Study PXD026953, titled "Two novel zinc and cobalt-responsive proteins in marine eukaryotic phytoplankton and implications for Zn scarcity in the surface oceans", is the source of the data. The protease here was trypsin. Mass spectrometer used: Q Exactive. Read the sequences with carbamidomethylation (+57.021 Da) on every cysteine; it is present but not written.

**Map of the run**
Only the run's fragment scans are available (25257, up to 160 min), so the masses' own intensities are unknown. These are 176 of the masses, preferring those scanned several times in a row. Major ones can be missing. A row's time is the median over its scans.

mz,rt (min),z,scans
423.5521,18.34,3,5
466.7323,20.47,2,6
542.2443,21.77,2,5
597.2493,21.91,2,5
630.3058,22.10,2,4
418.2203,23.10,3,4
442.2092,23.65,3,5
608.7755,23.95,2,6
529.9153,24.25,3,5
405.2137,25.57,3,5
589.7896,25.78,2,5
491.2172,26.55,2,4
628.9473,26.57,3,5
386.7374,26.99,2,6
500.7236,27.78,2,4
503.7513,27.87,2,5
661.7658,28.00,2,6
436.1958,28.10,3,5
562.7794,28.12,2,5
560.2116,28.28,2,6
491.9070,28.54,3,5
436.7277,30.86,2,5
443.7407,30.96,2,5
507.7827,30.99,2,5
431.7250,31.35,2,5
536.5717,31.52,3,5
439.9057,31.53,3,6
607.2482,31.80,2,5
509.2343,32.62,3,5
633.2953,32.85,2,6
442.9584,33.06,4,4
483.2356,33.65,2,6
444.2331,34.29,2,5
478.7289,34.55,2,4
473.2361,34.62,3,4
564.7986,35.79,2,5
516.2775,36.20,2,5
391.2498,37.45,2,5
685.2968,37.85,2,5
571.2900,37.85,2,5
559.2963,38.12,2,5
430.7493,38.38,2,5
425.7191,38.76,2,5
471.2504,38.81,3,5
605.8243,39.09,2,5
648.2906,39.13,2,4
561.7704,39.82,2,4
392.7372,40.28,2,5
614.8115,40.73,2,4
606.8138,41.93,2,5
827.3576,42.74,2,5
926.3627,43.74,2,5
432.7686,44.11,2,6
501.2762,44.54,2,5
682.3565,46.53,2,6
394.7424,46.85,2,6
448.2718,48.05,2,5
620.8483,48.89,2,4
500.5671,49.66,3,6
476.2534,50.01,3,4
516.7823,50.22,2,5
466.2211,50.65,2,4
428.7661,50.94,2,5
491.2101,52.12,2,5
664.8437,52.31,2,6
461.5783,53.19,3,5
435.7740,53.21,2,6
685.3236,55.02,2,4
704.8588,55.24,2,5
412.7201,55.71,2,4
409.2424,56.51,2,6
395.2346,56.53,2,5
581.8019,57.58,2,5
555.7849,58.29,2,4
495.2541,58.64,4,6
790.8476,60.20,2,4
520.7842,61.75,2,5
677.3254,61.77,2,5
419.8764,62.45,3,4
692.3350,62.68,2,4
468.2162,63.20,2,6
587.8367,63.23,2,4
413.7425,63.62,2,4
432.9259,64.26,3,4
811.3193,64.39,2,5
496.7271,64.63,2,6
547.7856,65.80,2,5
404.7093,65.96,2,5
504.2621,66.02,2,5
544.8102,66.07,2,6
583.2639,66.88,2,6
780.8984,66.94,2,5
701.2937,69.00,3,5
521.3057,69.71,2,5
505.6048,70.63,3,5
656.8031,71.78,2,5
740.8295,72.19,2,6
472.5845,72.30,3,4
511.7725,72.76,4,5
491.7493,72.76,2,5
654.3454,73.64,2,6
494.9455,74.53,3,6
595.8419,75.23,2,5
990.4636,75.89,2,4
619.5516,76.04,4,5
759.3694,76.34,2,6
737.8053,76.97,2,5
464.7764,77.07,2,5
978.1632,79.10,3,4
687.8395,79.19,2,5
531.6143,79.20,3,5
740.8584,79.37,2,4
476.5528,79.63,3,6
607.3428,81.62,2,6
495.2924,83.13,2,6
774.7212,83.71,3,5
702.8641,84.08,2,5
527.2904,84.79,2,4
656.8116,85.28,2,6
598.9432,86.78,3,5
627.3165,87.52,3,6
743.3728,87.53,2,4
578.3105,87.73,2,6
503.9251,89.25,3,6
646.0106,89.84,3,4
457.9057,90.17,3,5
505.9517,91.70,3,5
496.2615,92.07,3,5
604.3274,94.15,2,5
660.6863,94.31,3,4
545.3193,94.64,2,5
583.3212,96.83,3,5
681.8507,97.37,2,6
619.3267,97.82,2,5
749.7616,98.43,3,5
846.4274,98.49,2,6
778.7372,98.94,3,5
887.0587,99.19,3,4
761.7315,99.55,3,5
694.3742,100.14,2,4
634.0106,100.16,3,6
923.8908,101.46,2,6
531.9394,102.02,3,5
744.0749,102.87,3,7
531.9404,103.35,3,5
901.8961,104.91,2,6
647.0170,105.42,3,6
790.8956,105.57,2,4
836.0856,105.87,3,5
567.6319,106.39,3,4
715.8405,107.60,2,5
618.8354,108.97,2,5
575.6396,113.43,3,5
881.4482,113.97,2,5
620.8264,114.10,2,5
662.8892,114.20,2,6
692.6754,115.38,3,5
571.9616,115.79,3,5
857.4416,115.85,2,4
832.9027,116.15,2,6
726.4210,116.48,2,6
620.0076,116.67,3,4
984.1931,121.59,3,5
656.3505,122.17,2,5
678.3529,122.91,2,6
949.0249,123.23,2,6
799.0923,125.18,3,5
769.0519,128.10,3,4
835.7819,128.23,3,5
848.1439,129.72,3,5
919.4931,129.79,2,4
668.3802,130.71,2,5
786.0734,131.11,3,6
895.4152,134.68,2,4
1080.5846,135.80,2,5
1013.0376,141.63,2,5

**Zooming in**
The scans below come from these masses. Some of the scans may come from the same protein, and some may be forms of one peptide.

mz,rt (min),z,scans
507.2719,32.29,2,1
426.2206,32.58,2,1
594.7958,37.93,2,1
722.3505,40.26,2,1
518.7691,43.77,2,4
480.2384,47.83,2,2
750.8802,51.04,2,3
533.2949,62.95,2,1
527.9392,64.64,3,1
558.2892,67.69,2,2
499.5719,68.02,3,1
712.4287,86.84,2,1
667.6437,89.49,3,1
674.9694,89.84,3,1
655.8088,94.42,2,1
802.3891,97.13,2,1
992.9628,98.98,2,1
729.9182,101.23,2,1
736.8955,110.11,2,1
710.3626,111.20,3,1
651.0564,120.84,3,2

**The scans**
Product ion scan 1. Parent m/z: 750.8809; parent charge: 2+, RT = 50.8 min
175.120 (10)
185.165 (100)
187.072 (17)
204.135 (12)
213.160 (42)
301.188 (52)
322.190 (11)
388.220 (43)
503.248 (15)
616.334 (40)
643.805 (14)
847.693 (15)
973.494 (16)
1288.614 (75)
Peak identities: 204.135 [y2], 301.188 [y3], 388.220 [y4], 503.248 [y5], 616.334 [y6], 973.494 [y10], 1288.614 [y13], 213.160 [b2], 185.165 [a2], 187.072 [internal GE]
Suggested sequence: VLGEESNGVIDSPGK
Probability: 0.99
Close rivals: none in contention
Protein: Glycoside hydrolase family 5 domain-containing protein (THAPSDRAFT_25507, B8LDK2, Thalassiosira pseudonana)

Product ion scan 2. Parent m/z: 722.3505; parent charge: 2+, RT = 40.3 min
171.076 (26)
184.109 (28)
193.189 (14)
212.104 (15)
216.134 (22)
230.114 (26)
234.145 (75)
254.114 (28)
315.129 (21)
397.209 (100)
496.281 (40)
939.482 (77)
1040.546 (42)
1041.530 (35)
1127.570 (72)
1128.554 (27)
Peak identities: 234.145 [y2], 397.209 [y3], 496.281 [y4], 939.482 [y8], 1040.546 [y9], 1127.570 [y10], 230.114 [b3], 216.134 [y2-H2O], 212.104 [b3-H2O]
Suggested sequence: AGTSSTSENLVYSK
Probability: 0.99
Close rivals: none in contention
Protein: Peptidase M11 gametolysin domain-containing protein (THAPSDRAFT_bd1879, B8LEM5, Thalassiosira pseudonana)

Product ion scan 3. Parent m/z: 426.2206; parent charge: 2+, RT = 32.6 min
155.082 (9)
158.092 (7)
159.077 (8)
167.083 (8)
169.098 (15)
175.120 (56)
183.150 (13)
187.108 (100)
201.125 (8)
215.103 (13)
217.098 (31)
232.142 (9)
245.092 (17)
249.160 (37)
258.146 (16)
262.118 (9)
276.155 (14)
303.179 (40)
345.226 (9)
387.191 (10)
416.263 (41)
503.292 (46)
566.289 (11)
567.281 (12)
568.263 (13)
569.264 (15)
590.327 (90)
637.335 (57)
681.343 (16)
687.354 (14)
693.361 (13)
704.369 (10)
Peak identities: 175.120 [y1], 232.142 [y2], 303.179 [y3], 416.263 [y4], 503.292 [y5], 590.327 [y6], 704.369 [y7], 262.118 [b2], 158.092 [y1-NH3], 687.354 [y7-NH3], 245.092 [b2-NH3], 201.125 [internal SI]
Suggested sequence: FNSSIAGR
Probability: 0.99
Close rivals: none in contention
Protein: Photosystem II CP43 reaction center protein (psbC, A0T0T1, Thalassiosira pseudonana)

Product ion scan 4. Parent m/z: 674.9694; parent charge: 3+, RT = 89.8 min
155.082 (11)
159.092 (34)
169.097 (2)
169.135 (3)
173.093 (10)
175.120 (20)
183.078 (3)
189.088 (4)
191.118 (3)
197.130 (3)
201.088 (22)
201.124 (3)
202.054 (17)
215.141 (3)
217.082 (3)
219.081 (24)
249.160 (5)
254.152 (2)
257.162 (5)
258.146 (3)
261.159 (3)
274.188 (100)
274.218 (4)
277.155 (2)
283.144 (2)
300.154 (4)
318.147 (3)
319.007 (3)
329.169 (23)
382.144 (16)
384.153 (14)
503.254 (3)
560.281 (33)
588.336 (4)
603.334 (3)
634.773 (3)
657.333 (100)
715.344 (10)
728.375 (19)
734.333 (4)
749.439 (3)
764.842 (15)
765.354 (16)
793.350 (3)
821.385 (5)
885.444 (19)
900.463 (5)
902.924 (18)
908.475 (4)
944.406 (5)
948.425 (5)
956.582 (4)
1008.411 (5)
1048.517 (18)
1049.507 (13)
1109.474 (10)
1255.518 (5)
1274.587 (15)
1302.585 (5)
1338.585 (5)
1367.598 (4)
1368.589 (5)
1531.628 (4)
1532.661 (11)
Peak identities: 175.120 [y1], 274.188 [y2], 503.254 [y5], 560.281 [y6], 657.333 [y7], 329.169 [y7++], 728.375 [y8], 764.842 [y15++], 821.385 [y16++], 902.924 [y17++], 219.081 [b2], 382.144 [b3], 1008.411 [b9], 1109.474 [b10], 257.162 [y2-NH3], 155.082 [b2-CH4SO], 318.147 [b3-CH4SO], 1302.585 [b12-CH4SO], 169.097 [internal AP], 249.160 [internal YI-CO], 277.155 [internal YI], 384.153 [internal PGGGD], 159.092 [Imm-W]
Suggested sequence: AM[+15.9949]YIGGVYDTWAPGGGDVR + a sodium ion in place of a proton (+21.982 Da) (site open)
Probability: 0.45
Close rivals: AM[+15.9949]YLGGVYDTWAPGGGDVR with a sodium ion in place of a proton (+21.982 Da); the site is not settled (prob. 0.45)
Protein: Photosystem II CP43 reaction center protein (psbC, A0T0T1, Thalassiosira pseudonana)

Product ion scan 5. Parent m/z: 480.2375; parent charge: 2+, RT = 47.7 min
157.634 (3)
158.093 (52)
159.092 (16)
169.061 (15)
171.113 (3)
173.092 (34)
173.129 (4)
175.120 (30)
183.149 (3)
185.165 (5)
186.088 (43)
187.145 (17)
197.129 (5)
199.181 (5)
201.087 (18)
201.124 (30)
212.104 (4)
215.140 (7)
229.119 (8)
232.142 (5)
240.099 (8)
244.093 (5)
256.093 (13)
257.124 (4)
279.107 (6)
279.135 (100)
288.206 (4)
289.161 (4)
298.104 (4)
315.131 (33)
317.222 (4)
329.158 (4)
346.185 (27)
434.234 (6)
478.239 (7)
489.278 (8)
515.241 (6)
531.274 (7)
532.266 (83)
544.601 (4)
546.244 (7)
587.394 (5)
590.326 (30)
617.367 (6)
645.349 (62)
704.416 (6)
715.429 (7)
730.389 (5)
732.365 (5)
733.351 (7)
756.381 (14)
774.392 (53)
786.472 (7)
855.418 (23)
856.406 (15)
Peak identities: 175.120 [y1], 232.142 [y2], 346.185 [y3], 532.266 [y4], 645.349 [y5], 774.392 [y6], 186.088 [b2], 315.131 [b3], 329.158 [y3-NH3], 515.241 [y4-NH3], 756.381 [y6-H2O], 169.061 [b2-NH3], 298.104 [b3-NH3], 158.093 [a2], 173.092 [internal AE-CO], 201.087 [internal AE], 159.092 [Imm-W]
Suggested sequence: NAEIWNGR
Probability: 0.99
Close rivals: none in contention
Protein: Sep-like protein (THAPSDRAFT_270212, B8C2H9, Thalassiosira pseudonana)

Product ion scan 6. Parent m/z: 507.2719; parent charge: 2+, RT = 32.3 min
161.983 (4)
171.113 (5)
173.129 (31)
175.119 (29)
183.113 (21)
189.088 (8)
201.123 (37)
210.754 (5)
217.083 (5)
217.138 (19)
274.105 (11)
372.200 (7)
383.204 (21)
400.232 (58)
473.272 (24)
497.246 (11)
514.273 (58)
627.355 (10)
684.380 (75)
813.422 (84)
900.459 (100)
Peak identities: 175.119 [y1], 400.232 [y3], 514.273 [y4], 627.355 [y5], 684.380 [y6], 813.422 [y7], 900.459 [y8], 201.123 [b2], 383.204 [y3-NH3], 497.246 [y4-NH3], 183.113 [b2-H2O], 173.129 [a2], 171.113 [internal GL], 189.088 [internal SE-CO], 217.083 [internal SE], 274.105 [internal SEG]
Suggested sequence: ISEGLNPQR
Probability: 0.99
Close rivals: none in contention
Protein: Photosystem I assembly protein Ycf4 (ycf4, A0T0U3, Thalassiosira pseudonana)

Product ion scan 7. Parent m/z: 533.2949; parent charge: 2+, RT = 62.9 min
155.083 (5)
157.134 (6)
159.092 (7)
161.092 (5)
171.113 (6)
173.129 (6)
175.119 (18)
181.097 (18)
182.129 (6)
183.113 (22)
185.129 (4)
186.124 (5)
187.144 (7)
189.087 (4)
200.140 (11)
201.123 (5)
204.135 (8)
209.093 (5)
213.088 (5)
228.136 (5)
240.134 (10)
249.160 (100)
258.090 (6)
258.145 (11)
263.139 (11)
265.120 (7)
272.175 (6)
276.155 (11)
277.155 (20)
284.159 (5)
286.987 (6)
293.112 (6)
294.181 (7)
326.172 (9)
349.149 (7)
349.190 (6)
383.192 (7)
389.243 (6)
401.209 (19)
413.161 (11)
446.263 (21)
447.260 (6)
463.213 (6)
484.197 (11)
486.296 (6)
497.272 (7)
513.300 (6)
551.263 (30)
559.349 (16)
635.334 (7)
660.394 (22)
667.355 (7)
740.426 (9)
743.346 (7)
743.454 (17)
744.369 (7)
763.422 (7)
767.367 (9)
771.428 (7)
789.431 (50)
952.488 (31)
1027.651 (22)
Peak identities: 276.155 [y2], 389.243 [y3], 446.263 [y4], 559.349 [y5], 660.394 [y6], 789.431 [y7], 952.488 [y8], 277.155 [b2], 258.145 [y2-H2O], 771.428 [y7-H2O], 249.160 [a2], 171.113 [internal LG], 265.120 [internal YE-CO], 293.112 [internal YE]
Suggested sequence: LYETLGIEK
Probability: 0.99
Close rivals: none in contention
Protein: DnaJ protein (THAPSDRAFT_37083, B8CBU9, Thalassiosira pseudonana)

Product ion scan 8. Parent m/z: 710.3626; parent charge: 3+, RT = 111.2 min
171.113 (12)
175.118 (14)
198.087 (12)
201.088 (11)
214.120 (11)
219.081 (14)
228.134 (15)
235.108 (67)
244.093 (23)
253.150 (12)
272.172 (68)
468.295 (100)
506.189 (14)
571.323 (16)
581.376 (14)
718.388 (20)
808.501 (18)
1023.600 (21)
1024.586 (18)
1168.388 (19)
Peak identities: 175.118 [y1], 272.172 [y2], 468.295 [y4], 581.376 [y5], 808.501 [y7], 1023.600 [y9], 506.189 [b4], 235.108 [a2], 171.113 [internal LG], 201.088 [internal AE], 214.120 [internal VN], 228.134 [internal VQ], 244.093 [internal QD]
Suggested sequence: DFQDMAELGVNTVQIPVPR
Probability: 0.90
Close rivals: none in contention
Protein: Glycoside hydrolase family 5 domain-containing protein (THAPSDRAFT_25507, B8LDK2, Thalassiosira pseudonana)

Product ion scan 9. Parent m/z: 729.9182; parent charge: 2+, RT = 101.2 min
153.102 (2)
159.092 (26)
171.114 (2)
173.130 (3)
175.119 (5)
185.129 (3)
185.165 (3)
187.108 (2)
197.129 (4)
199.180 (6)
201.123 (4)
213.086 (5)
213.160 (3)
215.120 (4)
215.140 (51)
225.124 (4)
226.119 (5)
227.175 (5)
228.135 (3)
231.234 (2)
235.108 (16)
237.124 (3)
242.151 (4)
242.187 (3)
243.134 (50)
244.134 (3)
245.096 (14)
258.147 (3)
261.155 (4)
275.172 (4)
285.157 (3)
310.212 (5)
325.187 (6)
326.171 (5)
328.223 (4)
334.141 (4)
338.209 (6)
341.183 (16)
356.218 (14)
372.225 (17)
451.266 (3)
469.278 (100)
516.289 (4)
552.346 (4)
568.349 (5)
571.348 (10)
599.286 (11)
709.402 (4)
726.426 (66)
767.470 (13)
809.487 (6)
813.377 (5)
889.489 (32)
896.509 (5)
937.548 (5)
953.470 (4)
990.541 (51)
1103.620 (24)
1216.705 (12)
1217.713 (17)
Peak identities: 175.119 [y1], 516.289 [y4], 726.426 [y6], 889.489 [y7], 990.541 [y8], 1103.620 [y9], 1216.705 [y10], 243.134 [b2], 356.218 [b3], 709.402 [y6-NH3], 225.124 [b2-H2O], 338.209 [b3-H2O], 215.140 [a2], 328.223 [a3], 199.180 [internal IL-CO], 227.175 [internal IL], 228.135 [internal LN], 325.187 [internal PLN], 1217.713 [y10 iso1]
Suggested sequence: EILLTYPLNNIR
Probability: 0.99
Close rivals: none in contention
Protein: Photosystem I assembly protein Ycf4 (ycf4, A0T0U3, Thalassiosira pseudonana)

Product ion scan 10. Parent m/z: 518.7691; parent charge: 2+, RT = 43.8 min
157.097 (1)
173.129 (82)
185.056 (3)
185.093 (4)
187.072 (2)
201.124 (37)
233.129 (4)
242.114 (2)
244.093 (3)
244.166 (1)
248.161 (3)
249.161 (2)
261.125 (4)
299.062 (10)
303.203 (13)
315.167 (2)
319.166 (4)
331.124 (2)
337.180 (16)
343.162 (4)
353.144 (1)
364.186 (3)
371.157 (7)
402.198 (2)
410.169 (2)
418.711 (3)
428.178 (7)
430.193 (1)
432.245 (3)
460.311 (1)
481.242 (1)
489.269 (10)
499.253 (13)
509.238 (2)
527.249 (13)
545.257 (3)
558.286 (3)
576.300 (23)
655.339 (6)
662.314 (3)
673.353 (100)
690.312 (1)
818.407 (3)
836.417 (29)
Peak identities: 303.203 [y3], 432.245 [y4], 489.269 [y5], 576.300 [y6], 673.353 [y7], 337.180 [y7++], 836.417 [y8], 418.711 [y8++], 201.124 [b2], 364.186 [b3], 558.286 [y6-H2O], 655.339 [y7-H2O], 818.407 [y8-H2O], 173.129 [a2], 157.097 [internal GV], 185.093 [internal PS], 187.072 [internal GE], 233.129 [internal YP-CO], 242.114 [internal PSG], 244.093 [internal GEG], 261.125 [internal YP], 331.124 [internal SGEG], 343.162 [internal GEGV], 371.157 [internal PSGE], 428.178 [internal PSGEG], 527.249 [internal PSGEGV]
Suggested sequence: SLYPSGEGVK
Probability: 0.99
Close rivals: none in contention
Protein: Glycoside hydrolase family 5 domain-containing protein (THAPSDRAFT_25507, B8LDK2, Thalassiosira pseudonana)

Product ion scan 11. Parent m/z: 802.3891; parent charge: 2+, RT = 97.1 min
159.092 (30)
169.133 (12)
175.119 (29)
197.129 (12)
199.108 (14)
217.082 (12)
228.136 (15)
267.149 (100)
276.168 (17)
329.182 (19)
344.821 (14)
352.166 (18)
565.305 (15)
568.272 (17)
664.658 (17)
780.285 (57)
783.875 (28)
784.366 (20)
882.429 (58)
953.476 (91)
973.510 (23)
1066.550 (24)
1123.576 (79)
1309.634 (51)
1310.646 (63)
Peak identities: 175.119 [y1], 276.168 [y2], 568.272 [y4], 882.429 [y7], 953.476 [y8], 1066.550 [y9], 1123.576 [y10], 1309.634 [y12], 352.166 [b3], 267.149 [a2], 228.136 [internal NL], 329.182 [internal GLAS], 1310.646 [y12 iso1]
Suggested sequence: FFGEGLASNLYETR
Probability: 0.99
Close rivals: none in contention
Protein: Peptidase M11 gametolysin domain-containing protein (THAPSDRAFT_bd1879, B8LEM5, Thalassiosira pseudonana)

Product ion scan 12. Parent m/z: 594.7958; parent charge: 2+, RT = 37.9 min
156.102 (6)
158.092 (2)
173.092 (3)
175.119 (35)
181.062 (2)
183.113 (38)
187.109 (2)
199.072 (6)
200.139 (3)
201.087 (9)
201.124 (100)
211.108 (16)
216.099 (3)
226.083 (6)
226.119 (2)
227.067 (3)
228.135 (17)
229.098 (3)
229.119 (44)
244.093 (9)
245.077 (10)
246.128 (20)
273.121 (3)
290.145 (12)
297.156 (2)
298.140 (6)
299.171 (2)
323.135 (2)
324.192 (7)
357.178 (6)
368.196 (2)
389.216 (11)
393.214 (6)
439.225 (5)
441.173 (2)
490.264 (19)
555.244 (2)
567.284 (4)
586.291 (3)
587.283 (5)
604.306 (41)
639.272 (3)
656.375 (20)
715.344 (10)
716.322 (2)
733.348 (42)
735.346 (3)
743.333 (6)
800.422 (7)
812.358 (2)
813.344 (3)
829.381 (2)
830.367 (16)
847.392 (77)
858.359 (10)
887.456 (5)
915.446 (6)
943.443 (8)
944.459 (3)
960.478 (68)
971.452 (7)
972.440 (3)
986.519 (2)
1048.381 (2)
Peak identities: 175.119 [y1], 290.145 [y2], 389.216 [y3], 490.264 [y4], 604.306 [y5], 733.348 [y6], 847.392 [y7], 960.478 [y8], 229.119 [b2], 158.092 [y1-NH3], 273.121 [y2-NH3], 587.283 [y5-NH3], 715.344 [y6-H2O], 716.322 [y6-NH3], 829.381 [y7-H2O], 830.367 [y7-NH3], 943.443 [y8-NH3], 211.108 [b2-H2O], 324.192 [b3-H2O], 439.225 [b4-NH3], 567.284 [b5-H2O], 201.124 [a2], 200.139 [internal LN-CO], 216.099 [internal NT], 226.083 [internal NE-H2O], 228.135 [internal LN], 244.093 [internal NE], 357.178 [internal LNE]
Suggested sequence: EVLNENTVDR
Probability: 0.99
Close rivals: none in contention
Protein: Glycoside hydrolase family 5 domain-containing protein (THAPSDRAFT_25507, B8LDK2, Thalassiosira pseudonana)

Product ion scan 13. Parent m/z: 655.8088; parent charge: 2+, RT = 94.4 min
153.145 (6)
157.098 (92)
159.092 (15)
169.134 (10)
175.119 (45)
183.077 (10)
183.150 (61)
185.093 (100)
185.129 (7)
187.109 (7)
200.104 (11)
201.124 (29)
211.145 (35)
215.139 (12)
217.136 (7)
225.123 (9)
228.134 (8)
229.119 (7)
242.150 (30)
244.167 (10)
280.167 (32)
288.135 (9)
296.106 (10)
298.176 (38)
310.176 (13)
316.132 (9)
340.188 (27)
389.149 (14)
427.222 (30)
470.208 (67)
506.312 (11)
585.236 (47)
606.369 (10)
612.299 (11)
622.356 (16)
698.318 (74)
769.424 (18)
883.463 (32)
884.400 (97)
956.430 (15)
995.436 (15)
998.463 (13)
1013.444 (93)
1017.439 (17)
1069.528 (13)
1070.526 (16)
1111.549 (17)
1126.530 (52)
Peak identities: 310.176 [y2], 470.208 [y3], 585.236 [y4], 698.318 [y5], 884.400 [y6], 1013.444 [y7], 1126.530 [y8], 612.299 [y9++], 185.093 [b2], 298.176 [b3], 427.222 [b4], 995.436 [y7-H2O], 280.167 [b3-H2O], 157.098 [a2], 183.150 [internal PI-CO], 201.124 [internal LD-CO], 211.145 [internal PI], 229.119 [internal LD], 288.135 [internal EW-CO], 316.132 [internal EW], 340.188 [internal PIE], 389.149 [internal LDC], 159.092 [Imm-W]
Suggested sequence: SPIEWLDCYK
Probability: 0.99
Close rivals: none in contention
Protein: Glycoside hydrolase family 5 domain-containing protein (THAPSDRAFT_25507, B8LDK2, Thalassiosira pseudonana)

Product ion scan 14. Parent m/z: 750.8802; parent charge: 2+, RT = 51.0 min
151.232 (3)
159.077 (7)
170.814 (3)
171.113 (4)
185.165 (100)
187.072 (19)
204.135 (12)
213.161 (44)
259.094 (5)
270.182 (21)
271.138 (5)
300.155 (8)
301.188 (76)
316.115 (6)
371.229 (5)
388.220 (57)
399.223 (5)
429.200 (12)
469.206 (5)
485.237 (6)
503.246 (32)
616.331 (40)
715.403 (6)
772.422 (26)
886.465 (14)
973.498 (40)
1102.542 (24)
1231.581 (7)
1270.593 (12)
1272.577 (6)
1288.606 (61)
Same precursor as scan 1 and at about the same time. Shared peaks include scan 1's b2, y2, y3, y4, y5, y6, y10 and y13.
Peak identities: 204.135 [y2], 301.188 [y3], 388.220 [y4], 503.246 [y5], 616.331 [y6], 715.403 [y7], 772.422 [y8], 886.465 [y9], 973.498 [y10], 1102.542 [y11], 1231.581 [y12], 1288.606 [y13], 213.161 [b2], 270.182 [b3], 399.223 [b4], 485.237 [y5-H2O], 1270.593 [y13-H2O], 185.165 [a2], 371.229 [a4], 159.077 [internal GE-CO], 171.113 [internal LG], 187.072 [internal GE], 259.094 [internal EE], 271.138 [internal NGV], 300.155 [internal LGE], 316.115 [internal GEE], 429.200 [internal LGEE]
Suggested sequence: VLGEESNGVIDSPGK
Probability: 0.99
Close rivals: none in contention
Protein: Glycoside hydrolase family 5 domain-containing protein (THAPSDRAFT_25507, B8LDK2, Thalassiosira pseudonana)

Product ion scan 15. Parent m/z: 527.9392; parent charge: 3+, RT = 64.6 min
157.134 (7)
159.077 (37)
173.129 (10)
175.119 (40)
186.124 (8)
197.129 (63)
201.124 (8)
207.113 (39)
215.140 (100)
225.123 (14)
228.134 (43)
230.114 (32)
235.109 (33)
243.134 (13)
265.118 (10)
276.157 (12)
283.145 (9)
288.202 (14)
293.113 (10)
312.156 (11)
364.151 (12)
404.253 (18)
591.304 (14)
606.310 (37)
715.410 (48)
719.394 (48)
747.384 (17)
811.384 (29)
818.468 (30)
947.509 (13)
Peak identities: 276.157 [y2], 404.253 [y3], 606.310 [y5], 719.394 [y6], 818.468 [y7], 947.509 [y8], 591.304 [y10++], 243.134 [b2], 225.123 [b2-H2O], 312.156 [b3-H2O], 215.140 [a2], 230.114 [internal SAA], 364.151 [internal AYE]
Suggested sequence: EISAAYEVLSDKEK
Probability: 0.99
Close rivals: none in contention
Protein: DnaJ protein (THAPSDRAFT_37083, B8CBU9, Thalassiosira pseudonana)

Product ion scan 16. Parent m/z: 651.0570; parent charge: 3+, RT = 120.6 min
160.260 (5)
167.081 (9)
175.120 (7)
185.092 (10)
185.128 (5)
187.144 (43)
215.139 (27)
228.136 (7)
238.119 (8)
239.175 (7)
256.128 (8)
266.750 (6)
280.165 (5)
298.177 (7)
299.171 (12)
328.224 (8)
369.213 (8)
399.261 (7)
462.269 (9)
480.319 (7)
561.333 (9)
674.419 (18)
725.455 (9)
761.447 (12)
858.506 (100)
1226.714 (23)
Peak identities: 175.120 [y1], 462.269 [y4], 561.333 [y5], 674.419 [y6], 761.447 [y7], 858.506 [y8], 1226.714 [y12], 215.139 [b2], 328.224 [b3], 399.261 [b4], 725.455 [b7], 480.319 [b5-H2O], 187.144 [a2], 167.081 [internal PS-H2O], 185.092 [internal PS], 185.128 [internal IA], 228.136 [internal VQ], 238.119 [internal PSA-H2O], 256.128 [internal PSA], 280.165 [internal LPS-H2O], 298.177 [internal LPS], 299.171 [internal AVQ], 369.213 [internal PSAL]
Suggested sequence: TIIAVQVPSALPSLVSSIR
Probability: 0.99
Close rivals: none in contention
Protein: Glycoside hydrolase family 5 domain-containing protein (THAPSDRAFT_25507, B8LDK2, Thalassiosira pseudonana)

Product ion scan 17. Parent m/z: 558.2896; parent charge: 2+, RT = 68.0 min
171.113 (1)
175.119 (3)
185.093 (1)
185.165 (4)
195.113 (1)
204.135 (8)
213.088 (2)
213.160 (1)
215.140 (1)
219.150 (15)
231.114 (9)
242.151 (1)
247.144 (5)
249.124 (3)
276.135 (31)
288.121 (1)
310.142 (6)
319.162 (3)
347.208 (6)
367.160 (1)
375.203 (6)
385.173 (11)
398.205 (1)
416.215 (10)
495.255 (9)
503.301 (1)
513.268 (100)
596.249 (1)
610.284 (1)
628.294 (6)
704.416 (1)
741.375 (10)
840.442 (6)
Peak identities: 204.135 [y2], 319.162 [y3], 416.215 [y4], 513.268 [y5], 628.294 [y6], 741.375 [y7], 840.442 [y8], 276.135 [b3], 375.203 [b4], 398.205 [y4-H2O], 495.255 [y5-H2O], 610.284 [y6-H2O], 347.208 [a4], 185.093 [internal DP-CO], 185.165 [internal VL-CO], 195.113 [internal PP], 213.088 [internal DP], 213.160 [internal VL], 219.150 [internal FV-CO], 247.144 [internal FV], 310.142 [internal DPP], 367.160 [internal PPDG]
Suggested sequence: GAFVLDPPDGK
Probability: 0.99
Close rivals: none in contention
Protein: Glycoside hydrolase family 5 domain-containing protein (THAPSDRAFT_25507, B8LDK2, Thalassiosira pseudonana)

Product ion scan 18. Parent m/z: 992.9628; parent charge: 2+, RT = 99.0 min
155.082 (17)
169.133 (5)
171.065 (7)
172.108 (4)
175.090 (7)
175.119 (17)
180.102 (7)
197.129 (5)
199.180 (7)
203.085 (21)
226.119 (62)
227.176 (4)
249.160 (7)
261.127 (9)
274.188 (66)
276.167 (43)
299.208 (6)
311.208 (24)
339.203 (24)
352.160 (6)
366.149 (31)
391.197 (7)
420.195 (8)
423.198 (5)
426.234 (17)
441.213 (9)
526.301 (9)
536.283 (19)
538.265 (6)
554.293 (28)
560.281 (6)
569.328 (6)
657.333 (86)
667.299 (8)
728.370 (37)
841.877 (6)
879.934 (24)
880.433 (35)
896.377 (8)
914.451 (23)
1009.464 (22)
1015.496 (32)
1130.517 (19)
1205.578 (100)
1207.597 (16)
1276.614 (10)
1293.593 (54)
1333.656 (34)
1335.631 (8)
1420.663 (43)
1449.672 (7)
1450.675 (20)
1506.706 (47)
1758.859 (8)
Peak identities: 175.119 [y1], 274.188 [y2], 560.281 [y6], 657.333 [y7], 728.370 [y8], 914.451 [y9], 1015.496 [y10], 1130.517 [y11], 1293.593 [y12], 1449.672 [y14], 1506.706 [y15], 203.085 [b2], 366.149 [b3], 175.090 [a2], 226.119 [internal APG], 391.197 [internal YIGG]
Suggested sequence: AMYIGGVYDTWAPGGGDVR
Probability: 0.50
Close rivals: AMYLGGVYDTWAPGGGDVR (prob. 0.50)
Protein: Photosystem II CP43 reaction center protein (psbC, A0T0T1, Thalassiosira pseudonana)

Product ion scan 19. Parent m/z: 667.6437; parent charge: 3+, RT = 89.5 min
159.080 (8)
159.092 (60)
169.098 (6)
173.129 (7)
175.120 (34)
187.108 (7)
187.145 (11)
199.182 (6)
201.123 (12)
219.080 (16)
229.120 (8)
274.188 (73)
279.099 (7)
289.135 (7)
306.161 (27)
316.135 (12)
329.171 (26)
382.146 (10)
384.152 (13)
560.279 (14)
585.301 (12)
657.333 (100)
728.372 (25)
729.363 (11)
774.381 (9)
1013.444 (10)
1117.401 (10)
Peak identities: 175.120 [y1], 274.188 [y2], 560.279 [y6], 657.333 [y7], 329.171 [y7++], 728.372 [y8], 219.080 [b2], 382.146 [b3], 169.098 [internal AP], 279.099 [internal YD], 384.152 [internal PGGGD], 159.092 [Imm-W]
Suggested sequence: AM[+15.9949]YIGGVYDTWAPGGGDVR
Probability: 0.45
Close rivals: AM[+15.9949]YLGGVYDTWAPGGGDVR (prob. 0.45)
Protein: Photosystem II CP43 reaction center protein (psbC, A0T0T1, Thalassiosira pseudonana)

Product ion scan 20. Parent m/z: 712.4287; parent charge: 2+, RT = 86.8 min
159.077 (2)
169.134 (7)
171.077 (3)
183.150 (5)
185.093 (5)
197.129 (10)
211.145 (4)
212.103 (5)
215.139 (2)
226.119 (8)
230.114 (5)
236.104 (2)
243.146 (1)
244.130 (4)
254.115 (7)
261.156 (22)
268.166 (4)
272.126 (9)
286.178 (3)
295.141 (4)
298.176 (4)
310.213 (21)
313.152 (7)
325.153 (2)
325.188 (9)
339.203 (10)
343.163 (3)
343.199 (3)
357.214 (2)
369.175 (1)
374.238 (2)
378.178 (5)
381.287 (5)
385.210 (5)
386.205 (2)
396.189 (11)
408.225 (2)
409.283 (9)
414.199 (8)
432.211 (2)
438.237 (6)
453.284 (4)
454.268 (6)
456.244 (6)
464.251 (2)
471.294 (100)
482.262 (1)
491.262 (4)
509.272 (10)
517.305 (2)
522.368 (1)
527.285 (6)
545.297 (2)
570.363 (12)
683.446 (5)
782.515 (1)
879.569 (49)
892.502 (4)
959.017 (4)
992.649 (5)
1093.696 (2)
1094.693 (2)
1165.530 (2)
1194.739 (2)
Peak identities: 261.156 [y2], 374.238 [y3], 471.294 [y4], 570.363 [y5], 683.446 [y6], 782.515 [y7], 879.569 [y8], 992.649 [y9], 1093.696 [y10], 1194.739 [y11], 230.114 [b3], 432.211 [b5], 545.297 [b6], 243.146 [y2-H2O], 244.130 [y2-NH3], 357.214 [y3-NH3], 453.284 [y4-H2O], 454.268 [y4-NH3], 212.103 [b3-H2O], 313.152 [b4-H2O], 414.199 [b5-H2O], 527.285 [b6-H2O], 159.077 [internal AS], 169.134 [internal PV-CO], 183.150 [internal LP-CO], 197.129 [internal PV], 211.145 [internal LP], 215.139 [internal TL], 310.213 [internal LPV], 325.188 [internal PIN], 409.283 [internal PVLV], 1094.693 [y10 iso1]
Suggested sequence: AASTTLPVLVPINK
Probability: 0.99
Close rivals: none in contention
Protein: Glycoside hydrolase family 5 domain-containing protein (THAPSDRAFT_25507, B8LDK2, Thalassiosira pseudonana)

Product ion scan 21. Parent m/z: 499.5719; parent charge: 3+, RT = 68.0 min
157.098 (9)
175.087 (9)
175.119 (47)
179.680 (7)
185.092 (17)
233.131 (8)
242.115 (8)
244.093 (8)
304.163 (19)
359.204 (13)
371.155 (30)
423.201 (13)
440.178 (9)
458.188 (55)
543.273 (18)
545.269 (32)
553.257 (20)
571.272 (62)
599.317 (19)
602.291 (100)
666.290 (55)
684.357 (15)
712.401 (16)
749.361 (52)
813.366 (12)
Peak identities: 175.119 [y1], 423.201 [y3], 666.290 [y6], 185.092 [b2], 458.188 [b5], 571.272 [b6], 684.357 [b7], 359.204 [y3-CH4SO], 545.269 [y5-CH4SO], 602.291 [y6-CH4SO], 749.361 [y7-CH4SO], 440.178 [b5-H2O], 553.257 [b6-H2O], 157.098 [a2], 242.115 [internal PSG], 244.093 [internal GGE], 371.155 [internal PSGE]
Suggested sequence: SPSGEIIFGGETM[+15.9949]R
Probability: 0.99
Close rivals: none in contention
Protein: Photosystem II CP43 reaction center protein (psbC, A0T0T1, Thalassiosira pseudonana)

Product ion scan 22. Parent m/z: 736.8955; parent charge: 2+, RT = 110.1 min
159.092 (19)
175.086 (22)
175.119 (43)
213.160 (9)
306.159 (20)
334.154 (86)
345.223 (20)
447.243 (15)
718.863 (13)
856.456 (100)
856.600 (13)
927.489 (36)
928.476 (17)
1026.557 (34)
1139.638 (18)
Peak identities: 175.119 [y1], 345.223 [y3], 856.456 [y8], 927.489 [y9], 1026.557 [y10], 1139.638 [y11], 334.154 [b2], 447.243 [b3], 306.159 [a2], 213.160 [internal IV], 159.092 [Imm-W]
Suggested sequence: FWIVAPGELDAVR
Probability: 0.99
Close rivals: none in contention
Protein: Endonuclease/exonuclease/phosphatase domain-containing protein (THAPSDRAFT_21768, B8BXW3, Thalassiosira pseudonana)

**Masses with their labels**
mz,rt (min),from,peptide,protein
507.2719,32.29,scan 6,ISEGLNPQR,ycf4
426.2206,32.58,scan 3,FNSSIAGR,psbC
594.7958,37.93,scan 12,EVLNENTVDR,Glycoside hydrolase family 5 domain-containing protein (B8LDK2)
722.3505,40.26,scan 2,AGTSSTSENLVYSK,Peptidase M11 gametolysin domain-containing protein (B8LEM5)
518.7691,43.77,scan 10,SLYPSGEGVK,Glycoside hydrolase family 5 domain-containing protein (B8LDK2)
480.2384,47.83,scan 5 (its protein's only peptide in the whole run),NAEIWNGR,Sep-like protein (B8C2H9) (rests on one peptide)
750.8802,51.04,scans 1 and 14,VLGEESNGVIDSPGK,Glycoside hydrolase family 5 domain-containing protein (B8LDK2)
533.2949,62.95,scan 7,LYETLGIEK,DnaJ protein (B8CBU9)
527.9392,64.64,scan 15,EISAAYEVLSDKEK,DnaJ protein (B8CBU9)
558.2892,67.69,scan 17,GAFVLDPPDGK,Glycoside hydrolase family 5 domain-containing protein (B8LDK2)
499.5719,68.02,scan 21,SPSGEIIFGGETM[+15.9949]R,psbC
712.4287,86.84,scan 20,AASTTLPVLVPINK,Glycoside hydrolase family 5 domain-containing protein (B8LDK2)
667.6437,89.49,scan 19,AM[+15.9949]YIGGVYDTWAPGGGDVR (I or L uncertain),psbC
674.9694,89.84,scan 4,"AM[+15.9949]YIGGVYDTWAPGGGDVR plus a sodium ion in place of a proton (+21.982 Da), site not determined (I or L uncertain)",psbC
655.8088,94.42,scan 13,SPIEWLDCYK,Glycoside hydrolase family 5 domain-containing protein (B8LDK2)
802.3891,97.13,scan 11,FFGEGLASNLYETR,Peptidase M11 gametolysin domain-containing protein (B8LEM5)
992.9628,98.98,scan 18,AMYIGGVYDTWAPGGGDVR (I or L uncertain),psbC
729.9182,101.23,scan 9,EILLTYPLNNIR,ycf4
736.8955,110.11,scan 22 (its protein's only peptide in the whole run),FWIVAPGELDAVR,Endonuclease/exonuclease/phosphatase domain-containing protein (B8BXW3) (rests on one peptide)
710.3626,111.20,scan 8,DFQDMAELGVNTVQIPVPR,Glycoside hydrolase family 5 domain-containing protein (B8LDK2)
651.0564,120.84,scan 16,TIIAVQVPSALPSLVSSIR,Glycoside hydrolase family 5 domain-containing protein (B8LDK2)

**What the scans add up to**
- Scans 1, 8, 10, 12, 13, 14, 16, 17 and 20: 8 peptides of Glycoside hydrolase family 5 domain-containing protein (THAPSDRAFT_25507, B8LDK2, Thalassiosira pseudonana). These scans cover residues 13-22, 40-50, 139-148, 181-199, 261-293, 346-355 and 426-440 of its 565 residues.
- Scans 2 and 11: 2 peptides of Peptidase M11 gametolysin domain-containing protein (THAPSDRAFT_bd1879, B8LEM5, Thalassiosira pseudonana). These scans cover residues 2400-2413 and 2560-2573 of its 2612 residues.
- Scans 3, 4, 18, 19 and 21: 3 peptides of Photosystem II CP43 reaction center protein (psbC, A0T0T1, Thalassiosira pseudonana). These scans cover residues 17-24, 177-195 and 342-355 of its 471 residues.
- Scans 6 and 9: 2 peptides of Photosystem I assembly protein Ycf4 (ycf4, A0T0U3, Thalassiosira pseudonana). These scans cover residues 112-123 and 129-137 of its 181 residues.
- Scans 7 and 15: 2 peptides of DnaJ protein (THAPSDRAFT_37083, B8CBU9, Thalassiosira pseudonana). These scans cover residues 26-34 and 65-78 of its 406 residues.